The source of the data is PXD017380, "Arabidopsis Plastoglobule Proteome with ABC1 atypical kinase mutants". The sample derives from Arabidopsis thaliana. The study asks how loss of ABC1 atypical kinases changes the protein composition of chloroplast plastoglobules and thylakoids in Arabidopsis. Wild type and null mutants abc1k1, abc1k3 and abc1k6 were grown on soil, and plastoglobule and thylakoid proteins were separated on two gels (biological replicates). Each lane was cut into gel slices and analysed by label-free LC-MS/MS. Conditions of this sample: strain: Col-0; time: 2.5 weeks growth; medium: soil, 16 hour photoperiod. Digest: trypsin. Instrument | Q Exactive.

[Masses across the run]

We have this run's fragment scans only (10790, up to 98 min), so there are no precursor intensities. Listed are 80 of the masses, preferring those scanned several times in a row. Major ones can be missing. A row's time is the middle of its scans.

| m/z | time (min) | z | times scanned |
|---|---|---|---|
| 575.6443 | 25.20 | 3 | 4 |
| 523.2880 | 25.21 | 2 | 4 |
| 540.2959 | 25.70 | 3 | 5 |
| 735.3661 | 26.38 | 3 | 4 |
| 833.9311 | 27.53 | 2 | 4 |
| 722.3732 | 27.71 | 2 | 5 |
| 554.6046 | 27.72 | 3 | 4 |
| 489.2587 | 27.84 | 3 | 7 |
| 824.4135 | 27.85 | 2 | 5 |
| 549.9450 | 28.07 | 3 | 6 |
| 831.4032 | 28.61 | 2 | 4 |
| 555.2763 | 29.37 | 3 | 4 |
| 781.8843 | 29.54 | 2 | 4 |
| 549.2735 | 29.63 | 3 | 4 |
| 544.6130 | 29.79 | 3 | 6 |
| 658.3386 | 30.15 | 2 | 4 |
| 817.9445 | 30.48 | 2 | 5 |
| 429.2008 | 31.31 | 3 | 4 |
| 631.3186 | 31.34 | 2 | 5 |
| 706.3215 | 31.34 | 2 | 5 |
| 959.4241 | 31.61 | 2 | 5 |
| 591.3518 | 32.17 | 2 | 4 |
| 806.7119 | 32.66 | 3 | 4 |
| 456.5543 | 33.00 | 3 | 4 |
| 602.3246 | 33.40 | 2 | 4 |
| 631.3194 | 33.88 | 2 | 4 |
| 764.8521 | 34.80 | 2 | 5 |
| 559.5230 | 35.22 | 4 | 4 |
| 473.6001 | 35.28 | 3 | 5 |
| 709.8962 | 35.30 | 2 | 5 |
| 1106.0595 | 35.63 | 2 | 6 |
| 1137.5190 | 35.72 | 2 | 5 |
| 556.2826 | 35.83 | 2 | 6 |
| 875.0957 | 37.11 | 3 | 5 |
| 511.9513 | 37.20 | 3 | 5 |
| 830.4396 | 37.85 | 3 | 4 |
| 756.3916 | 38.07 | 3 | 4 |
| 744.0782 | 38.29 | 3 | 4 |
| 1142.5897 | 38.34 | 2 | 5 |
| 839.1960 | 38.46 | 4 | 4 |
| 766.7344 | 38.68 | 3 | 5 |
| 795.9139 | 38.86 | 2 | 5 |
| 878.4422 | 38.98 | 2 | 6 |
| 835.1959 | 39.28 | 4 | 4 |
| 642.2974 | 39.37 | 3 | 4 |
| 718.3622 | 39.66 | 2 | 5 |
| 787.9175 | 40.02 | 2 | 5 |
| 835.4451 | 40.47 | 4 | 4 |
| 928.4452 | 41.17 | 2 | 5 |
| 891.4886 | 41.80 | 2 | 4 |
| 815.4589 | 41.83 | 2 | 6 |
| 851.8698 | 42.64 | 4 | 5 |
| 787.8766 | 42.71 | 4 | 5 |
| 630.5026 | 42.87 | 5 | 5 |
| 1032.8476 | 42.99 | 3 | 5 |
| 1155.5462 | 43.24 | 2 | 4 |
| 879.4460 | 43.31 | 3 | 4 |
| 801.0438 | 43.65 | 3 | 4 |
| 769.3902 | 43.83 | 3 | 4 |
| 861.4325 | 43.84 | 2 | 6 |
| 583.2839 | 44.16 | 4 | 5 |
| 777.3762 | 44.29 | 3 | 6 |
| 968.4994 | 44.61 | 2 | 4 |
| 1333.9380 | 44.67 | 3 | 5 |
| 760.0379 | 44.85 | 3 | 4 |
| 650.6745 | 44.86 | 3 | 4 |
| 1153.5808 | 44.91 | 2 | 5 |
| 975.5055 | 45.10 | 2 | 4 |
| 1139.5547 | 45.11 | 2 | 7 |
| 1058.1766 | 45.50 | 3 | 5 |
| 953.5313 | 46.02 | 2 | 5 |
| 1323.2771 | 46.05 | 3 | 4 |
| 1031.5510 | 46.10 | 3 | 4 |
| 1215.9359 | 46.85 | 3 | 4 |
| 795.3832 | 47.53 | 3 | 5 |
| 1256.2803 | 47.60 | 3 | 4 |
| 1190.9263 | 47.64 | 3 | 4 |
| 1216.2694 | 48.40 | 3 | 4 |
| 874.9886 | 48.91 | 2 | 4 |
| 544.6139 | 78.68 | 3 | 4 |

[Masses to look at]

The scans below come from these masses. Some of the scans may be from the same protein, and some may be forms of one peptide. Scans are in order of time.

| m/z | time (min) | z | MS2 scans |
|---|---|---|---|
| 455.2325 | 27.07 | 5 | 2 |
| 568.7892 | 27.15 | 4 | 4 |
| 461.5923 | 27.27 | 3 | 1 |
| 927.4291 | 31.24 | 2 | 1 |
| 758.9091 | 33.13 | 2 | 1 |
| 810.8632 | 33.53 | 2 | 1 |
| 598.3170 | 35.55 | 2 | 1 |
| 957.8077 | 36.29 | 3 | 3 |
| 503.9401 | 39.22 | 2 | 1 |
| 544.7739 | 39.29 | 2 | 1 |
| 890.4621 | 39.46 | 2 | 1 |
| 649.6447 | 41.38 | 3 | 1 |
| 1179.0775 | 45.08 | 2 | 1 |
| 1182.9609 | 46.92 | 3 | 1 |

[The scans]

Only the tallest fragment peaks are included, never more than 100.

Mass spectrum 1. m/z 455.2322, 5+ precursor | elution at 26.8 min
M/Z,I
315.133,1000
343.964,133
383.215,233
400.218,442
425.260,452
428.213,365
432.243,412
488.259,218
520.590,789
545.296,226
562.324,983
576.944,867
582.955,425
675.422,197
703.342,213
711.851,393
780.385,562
Proposed peptide: AGADIVSVHC[+71.0371]EQQSTIHLHR (probable, 90%)
Protein: Ribulose-5-phosphate-3-epimerase, chloroplastic (RPE, Q9SAU2)
What each peak is: 315.13 = b4; 400.22 = a5; 425.26 = y3; 428.21 = b5; 432.24 = y7++; 520.59 = y12+++; 545.30 = y4-NH3; 562.32 = y4; 703.34 = y11-NH3++; 711.85 = y11++; 780.39 = y12++

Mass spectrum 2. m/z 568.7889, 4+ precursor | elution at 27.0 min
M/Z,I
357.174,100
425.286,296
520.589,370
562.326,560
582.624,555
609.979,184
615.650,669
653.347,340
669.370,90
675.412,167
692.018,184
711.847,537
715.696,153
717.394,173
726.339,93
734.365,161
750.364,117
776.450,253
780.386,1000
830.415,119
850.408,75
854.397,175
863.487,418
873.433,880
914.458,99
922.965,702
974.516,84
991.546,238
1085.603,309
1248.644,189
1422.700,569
Same neutral mass as scan 1, at another charge and at about the same time. Recurring here: scan 1's y4, y11++, y12++ and y12+++.
Proposed peptide: AGADIVSVHC[+71.0371]EQQSTIHLHR (probable, 90%)
Protein: Ribulose-5-phosphate-3-epimerase, chloroplastic (RPE, Q9SAU2)
What each peak is: 520.59 = y12+++; 562.33 = y4; 582.62 = y14+++; 615.65 = y15+++; 653.35 = y16+++; 675.41 = y5; 711.85 = y11++; 734.37 = y19+++; 776.45 = y6; 780.39 = y12++; 863.49 = y7; 873.43 = y14++; 914.46 = y15-NH3++; 922.97 = y15++; 974.52 = y8-NH3; 991.55 = y8; 1248.64 = y10; 1422.70 = y11

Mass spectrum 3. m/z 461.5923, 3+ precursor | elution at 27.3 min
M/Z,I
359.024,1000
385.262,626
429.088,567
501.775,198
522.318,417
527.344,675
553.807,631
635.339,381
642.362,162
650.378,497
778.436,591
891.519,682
Proposed peptide: YLSQLQQHPLR (confident, 99%)
Protein: Peroxisomal membrane protein PMP22 (PMP22, Q9ZS51)
What each peak is: 385.26 = y3; 501.78 = y8-NH3++; 522.32 = y4; 553.81 = y9++; 650.38 = y5; 778.44 = y6; 891.52 = y7

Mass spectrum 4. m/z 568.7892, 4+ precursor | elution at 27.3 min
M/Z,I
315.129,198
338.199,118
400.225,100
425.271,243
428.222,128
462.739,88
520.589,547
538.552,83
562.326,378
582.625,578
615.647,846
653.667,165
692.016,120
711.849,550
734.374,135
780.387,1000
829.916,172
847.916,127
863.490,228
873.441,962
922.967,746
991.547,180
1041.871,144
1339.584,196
Same precursor as scan 2 and at about the same time. Shared peaks include that scan's y11++, y12++, y12+++, y14++, y14+++, y15++, y15+++ and y19+++.
Proposed peptide: AGADIVSVHC[+71.0371]EQQSTIHLHR (probable, 90%)
Protein: Ribulose-5-phosphate-3-epimerase, chloroplastic (RPE, Q9SAU2)
What each peak is: 315.13 = b4; 338.20 = y5++; 428.22 = b5; 520.59 = y12+++; 562.33 = y4; 582.63 = y14+++; 615.65 = y15+++; 711.85 = y11++; 734.37 = y19+++; 780.39 = y12++; 829.92 = y13++; 863.49 = y7; 873.44 = y14++; 922.97 = y15++; 991.55 = y8

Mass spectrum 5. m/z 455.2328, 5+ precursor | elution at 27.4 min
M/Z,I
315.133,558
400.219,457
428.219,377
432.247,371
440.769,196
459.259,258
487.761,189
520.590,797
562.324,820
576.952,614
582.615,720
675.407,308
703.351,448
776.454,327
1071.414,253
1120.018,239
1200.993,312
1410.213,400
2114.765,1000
The same neutral mass as scan 4, at another charge and at about the same time. The peaks in common include scan 4's b4, b5, y4 and y12+++.
Proposed peptide: AGADIVSVHC[+71.0371]EQQSTIHLHR (probable, 90%)
Protein: Ribulose-5-phosphate-3-epimerase, chloroplastic (RPE, Q9SAU2)
What each peak is: 315.13 = b4; 400.22 = a5; 428.22 = b5; 432.25 = y7++; 487.76 = y8-NH3++; 520.59 = y12+++; 562.32 = y4; 675.41 = y5; 776.45 = y6

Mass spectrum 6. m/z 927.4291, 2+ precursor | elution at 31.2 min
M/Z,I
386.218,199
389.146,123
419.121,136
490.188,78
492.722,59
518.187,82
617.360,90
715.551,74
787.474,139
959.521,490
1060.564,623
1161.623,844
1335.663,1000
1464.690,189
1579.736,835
Proposed peptide: VC[+71.0371]DEC[+71.0371]TTGDVATVELR as its M+1 isotope (probable, 90%)
Protein: 3-isopropylmalate dehydratase small subunit 1 (SSU1, Q9ZW85)
What each peak is: 389.15 = b3; 419.12 = int. C[+71.0371]DE; 518.19 = b4; 617.36 = y5; 787.47 = y7; 959.52 = y9; 1060.56 = y10; 1161.62 = y11; 1335.66 = y12; 1464.69 = y13; 1579.74 = y14

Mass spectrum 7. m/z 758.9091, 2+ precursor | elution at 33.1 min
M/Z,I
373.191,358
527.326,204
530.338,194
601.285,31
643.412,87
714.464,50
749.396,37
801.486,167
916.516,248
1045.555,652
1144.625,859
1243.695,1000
Proposed peptide: C[+71.0371]VVVEDSAIGLAAAK (probable, 90%)
Protein: CBBY-like protein (CBBY, Q94K71)
What each peak is: 373.19 = b3; 643.41 = y7; 801.49 = y9; 916.52 = y10; 1045.56 = y11; 1144.63 = y12; 1243.70 = y13

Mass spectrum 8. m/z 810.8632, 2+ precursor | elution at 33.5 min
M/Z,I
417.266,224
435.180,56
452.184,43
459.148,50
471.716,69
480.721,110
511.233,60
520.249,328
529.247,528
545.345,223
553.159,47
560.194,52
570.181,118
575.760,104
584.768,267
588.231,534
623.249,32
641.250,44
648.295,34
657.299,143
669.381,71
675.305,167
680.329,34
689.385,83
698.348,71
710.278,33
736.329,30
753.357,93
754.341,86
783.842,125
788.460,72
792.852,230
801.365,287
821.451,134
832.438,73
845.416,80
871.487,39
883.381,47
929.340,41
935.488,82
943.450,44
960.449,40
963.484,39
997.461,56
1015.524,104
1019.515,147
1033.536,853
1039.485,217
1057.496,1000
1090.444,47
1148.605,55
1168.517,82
Proposed peptide: DGVYEPDFEKLER + an aluminium ion in place of three protons (+23.958 Da) (site open) (probable, 90%)
Protein: Chlorophyll a-b binding protein, chloroplastic (AN1_LOCUS1714, A0A654EA44)
What each peak is: 435.18 = b4; 471.72 = y7-H2O++; 480.72 = y7++; 520.25 = y8-H2O++; 529.25 = y8++; 545.35 = y4; 584.77 = y9-H2O++; 675.31 = y10++; 680.33 = y5-H2O; 698.35 = y5; 753.36 = y12++; 754.34 = int. PDFE(+23.96)KL; 845.42 = y6; 960.45 = y7; 1039.49 = y8-H2O; 1057.50 = y8; 1168.52 = y9-H2O

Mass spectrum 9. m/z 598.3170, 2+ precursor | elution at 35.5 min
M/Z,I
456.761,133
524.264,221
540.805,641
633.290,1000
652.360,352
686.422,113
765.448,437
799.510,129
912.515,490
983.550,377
Proposed peptide: DPAFLKWYR (confident, 99%)
Protein: Chlorophyll a-b binding protein, chloroplastic (AN1_LOCUS1714, A0A654EA44)
What each peak is: 456.76 = y6++; 524.26 = y3; 540.81 = y8++; 652.36 = y4; 765.45 = y5; 912.52 = y6; 983.55 = y7

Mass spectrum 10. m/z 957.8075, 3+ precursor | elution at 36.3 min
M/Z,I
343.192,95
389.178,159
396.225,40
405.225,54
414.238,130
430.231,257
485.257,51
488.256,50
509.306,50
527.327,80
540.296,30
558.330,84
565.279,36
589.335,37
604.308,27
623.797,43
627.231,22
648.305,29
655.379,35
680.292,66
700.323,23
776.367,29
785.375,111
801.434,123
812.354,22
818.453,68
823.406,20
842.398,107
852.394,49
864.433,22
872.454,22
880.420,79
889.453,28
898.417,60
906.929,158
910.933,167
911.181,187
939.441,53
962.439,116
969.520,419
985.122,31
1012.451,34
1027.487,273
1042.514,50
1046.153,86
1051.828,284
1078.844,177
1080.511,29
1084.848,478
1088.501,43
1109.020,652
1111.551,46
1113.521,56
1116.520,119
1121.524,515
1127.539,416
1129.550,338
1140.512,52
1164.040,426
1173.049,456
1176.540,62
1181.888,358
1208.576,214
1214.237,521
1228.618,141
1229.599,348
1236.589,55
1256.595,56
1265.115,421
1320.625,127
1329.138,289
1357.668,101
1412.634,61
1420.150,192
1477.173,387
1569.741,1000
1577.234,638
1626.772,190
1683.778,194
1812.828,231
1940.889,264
Proposed peptide: TLQALQYVQENPDEVC[+71.0371]PAGWKPGEK (probable, 90%)
Protein: 2-Cys peroxiredoxin BAS1-like, chloroplastic (At5g06290, Q9C5R8)
What each peak is: 343.19 = b3; 396.23 = b4-H2O; 414.24 = b4; 430.23 = y4; 485.26 = y9++; 509.31 = b5-H2O; 527.33 = b5; 540.30 = int. PAGWK; 558.33 = y5; 655.38 = b6; 801.43 = y7; 818.45 = b7; 872.45 = y8; 969.52 = y9; 1027.49 = y18++; 1109.02 = y19++; 1164.04 = y20-H2O++; 1173.05 = y20++; 1229.60 = y21++; 1256.60 = y22-NH3++; 1265.12 = y22++; 1320.63 = y23-NH3++; 1329.14 = y23++

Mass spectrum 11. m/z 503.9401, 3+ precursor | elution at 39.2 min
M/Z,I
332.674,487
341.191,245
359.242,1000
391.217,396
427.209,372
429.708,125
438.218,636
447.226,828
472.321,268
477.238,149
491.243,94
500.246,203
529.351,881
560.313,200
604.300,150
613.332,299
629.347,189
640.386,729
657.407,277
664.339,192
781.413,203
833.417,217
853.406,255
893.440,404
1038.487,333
Proposed peptide: SFGVLIPDQGIALR, carrying an aluminium ion in place of three protons (+23.958 Da) at an undetermined site (possible, 40%)
Protein: 2-Cys peroxiredoxin BAS1-like, chloroplastic (At5g06290, Q9C5R8), if the peptide is right
What each peak is: 359.24 = y3; 438.22 = y8-H2O++; 447.23 = y8++; 472.32 = y4; 529.35 = y5; 560.31 = y10++; 629.35 = y12-H2O++; 640.39 = y6-NH3; 657.41 = y6; 853.41 = b8; 893.44 = y8; 1038.49 = b10

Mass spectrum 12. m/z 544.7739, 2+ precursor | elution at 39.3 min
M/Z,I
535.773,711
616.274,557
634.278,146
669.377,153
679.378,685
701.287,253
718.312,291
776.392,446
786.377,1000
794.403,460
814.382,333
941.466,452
Proposed peptide: FFDPLGLAGK, carrying an aluminium ion in place of three protons (+23.958 Da) at an undetermined site (possible, 40%)
Protein: Chlorophyll a-b binding protein, chloroplastic (AN1_LOCUS1714, A0A654EA44), if the peptide is right
What each peak is: 535.77 = p-H2O++; 701.29 = b6; 776.39 = y8-H2O; 786.38 = a7; 794.40 = y8; 814.38 = b7; 941.47 = y9

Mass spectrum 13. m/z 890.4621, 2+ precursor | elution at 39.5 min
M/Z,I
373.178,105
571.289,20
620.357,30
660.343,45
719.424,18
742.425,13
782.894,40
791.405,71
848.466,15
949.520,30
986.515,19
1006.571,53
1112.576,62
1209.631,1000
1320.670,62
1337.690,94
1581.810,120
Proposed peptide: PTPFQPYTEVFGIQR (confident, 99%)
Protein: Chlorophyll a-b binding protein CP29.3, chloroplastic (LHCB4.3, Q9S7W1)
What each peak is: 571.29 = b5; 620.36 = y5; 660.34 = y11-H2O++; 719.42 = y6; 782.89 = y13-NH3++; 791.41 = y13++; 848.47 = y7; 949.52 = y8; 1112.58 = y9; 1209.63 = y10; 1320.67 = y11-NH3; 1337.69 = y11; 1581.81 = y13

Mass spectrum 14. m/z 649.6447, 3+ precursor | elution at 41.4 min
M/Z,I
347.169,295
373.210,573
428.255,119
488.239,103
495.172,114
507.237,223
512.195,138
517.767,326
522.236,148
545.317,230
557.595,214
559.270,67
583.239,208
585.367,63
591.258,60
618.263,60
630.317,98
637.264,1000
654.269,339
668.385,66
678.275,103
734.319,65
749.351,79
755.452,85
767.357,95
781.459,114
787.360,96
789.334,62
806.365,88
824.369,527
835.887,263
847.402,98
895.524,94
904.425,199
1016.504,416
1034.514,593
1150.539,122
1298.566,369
Proposed peptide: IYPGGYFDPLGLAADPEK and an aluminium ion in place of three protons (+23.958 Da), position not fixed by the fragments (probable, 90%)
Protein: Chlorophyll a-b binding protein CP29.3, chloroplastic (LHCB4.3, Q9S7W1)
What each peak is: 373.21 = y3; 495.17 = y4-NH3; 512.20 = y4; 517.77 = y10++; 522.24 = int. PGGYF; 557.60 = y16+++; 583.24 = y5; 637.26 = int. PGGYFD; 654.27 = y6; 749.35 = y7-H2O; 767.36 = y7; 787.36 = y15++; 806.37 = y8-H2O; 824.37 = y8; 835.89 = y16++; 1016.50 = y10-H2O; 1034.51 = y10

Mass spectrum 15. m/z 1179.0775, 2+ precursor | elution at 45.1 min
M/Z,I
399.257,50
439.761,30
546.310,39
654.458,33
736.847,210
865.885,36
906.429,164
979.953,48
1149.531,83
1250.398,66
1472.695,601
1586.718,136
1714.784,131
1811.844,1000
Proposed peptide: LVWFPGANPPEWLDGSMIGDR (probable, 90%)
Protein: Chlorophyll a-b binding protein CP29.3, chloroplastic (LHCB4.3, Q9S7W1)
What each peak is: 546.31 = b4; 736.85 = y13++; 906.43 = y17++; 979.95 = y18++; 1149.53 = y10; 1472.70 = y13; 1586.72 = y14; 1714.78 = y16; 1811.84 = y17

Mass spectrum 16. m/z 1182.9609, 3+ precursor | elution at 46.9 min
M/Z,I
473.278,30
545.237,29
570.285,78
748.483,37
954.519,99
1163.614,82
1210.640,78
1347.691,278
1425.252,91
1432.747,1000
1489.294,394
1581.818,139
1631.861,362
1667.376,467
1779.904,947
Proposed peptide: NVAGDIIGIIQESSEIKPTPFQPYTEVFGIQR (probable, 90%)
Protein: Chlorophyll a-b binding protein CP29.3, chloroplastic (LHCB4.3, Q9S7W1)
What each peak is: 473.28 = y4; 570.29 = b6; 954.52 = y16++; 1347.69 = y23++; 1432.75 = y25++; 1489.29 = y26++; 1581.82 = y13; 1631.86 = y29++; 1667.38 = y30++; 1779.90 = y15

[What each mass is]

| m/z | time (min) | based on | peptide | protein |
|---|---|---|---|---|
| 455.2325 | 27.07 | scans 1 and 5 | AGADIVSVHC[+71.0371]EQQSTIHLHR | RPE |
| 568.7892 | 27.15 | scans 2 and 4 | AGADIVSVHC[+71.0371]EQQSTIHLHR | RPE |
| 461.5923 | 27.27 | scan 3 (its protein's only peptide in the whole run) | YLSQLQQHPLR | PMP22 (rests on one peptide) |
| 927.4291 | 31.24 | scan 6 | VC[+71.0371]DEC[+71.0371]TTGDVATVELR as its M+1 isotope | SSU1 |
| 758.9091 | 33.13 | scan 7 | C[+71.0371]VVVEDSAIGLAAAK | CBBY |
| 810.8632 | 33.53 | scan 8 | DGVYEPDFEKLER + an aluminium ion in place of three protons (+23.958 Da) (site open) | Chlorophyll a-b binding protein, chloroplastic (A0A654EA44) |
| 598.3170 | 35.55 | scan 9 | DPAFLKWYR | Chlorophyll a-b binding protein, chloroplastic (A0A654EA44) |
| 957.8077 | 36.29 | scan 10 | TLQALQYVQENPDEVC[+71.0371]PAGWKPGEK | At5g06290 |
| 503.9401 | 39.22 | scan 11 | SFGVLIPDQGIALR and an aluminium ion in place of three protons (+23.958 Da), position not fixed by the fragments (only a guess) | At5g06290, if the peptide is right |
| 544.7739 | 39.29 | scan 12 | FFDPLGLAGK with an aluminium ion in place of three protons (+23.958 Da); the site is not settled (only a guess) | Chlorophyll a-b binding protein, chloroplastic (A0A654EA44), if the peptide is right |
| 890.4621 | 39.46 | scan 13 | PTPFQPYTEVFGIQR | LHCB4.3 |
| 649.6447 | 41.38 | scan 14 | IYPGGYFDPLGLAADPEK with an aluminium ion in place of three protons (+23.958 Da) (unlocalised) | LHCB4.3 |
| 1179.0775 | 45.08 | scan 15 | LVWFPGANPPEWLDGSMIGDR | LHCB4.3 |
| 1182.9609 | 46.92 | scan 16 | NVAGDIIGIIQESSEIKPTPFQPYTEVFGIQR | LHCB4.3 |

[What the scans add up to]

- Scans 8 and 9: 2 peptides of Chlorophyll a-b binding protein, chloroplastic (AN1_LOCUS1714, A0A654EA44). These scans cover residues 91-99 and 211-223 of its 258 residues. Scan 12 may belong here too.
- Scans 13, 14, 15 and 16: 4 peptides of Chlorophyll a-b binding protein CP29.3, chloroplastic (LHCB4.3, Q9S7W1). These scans cover residues 57-77, 105-136 and 217-234 of its 276 residues.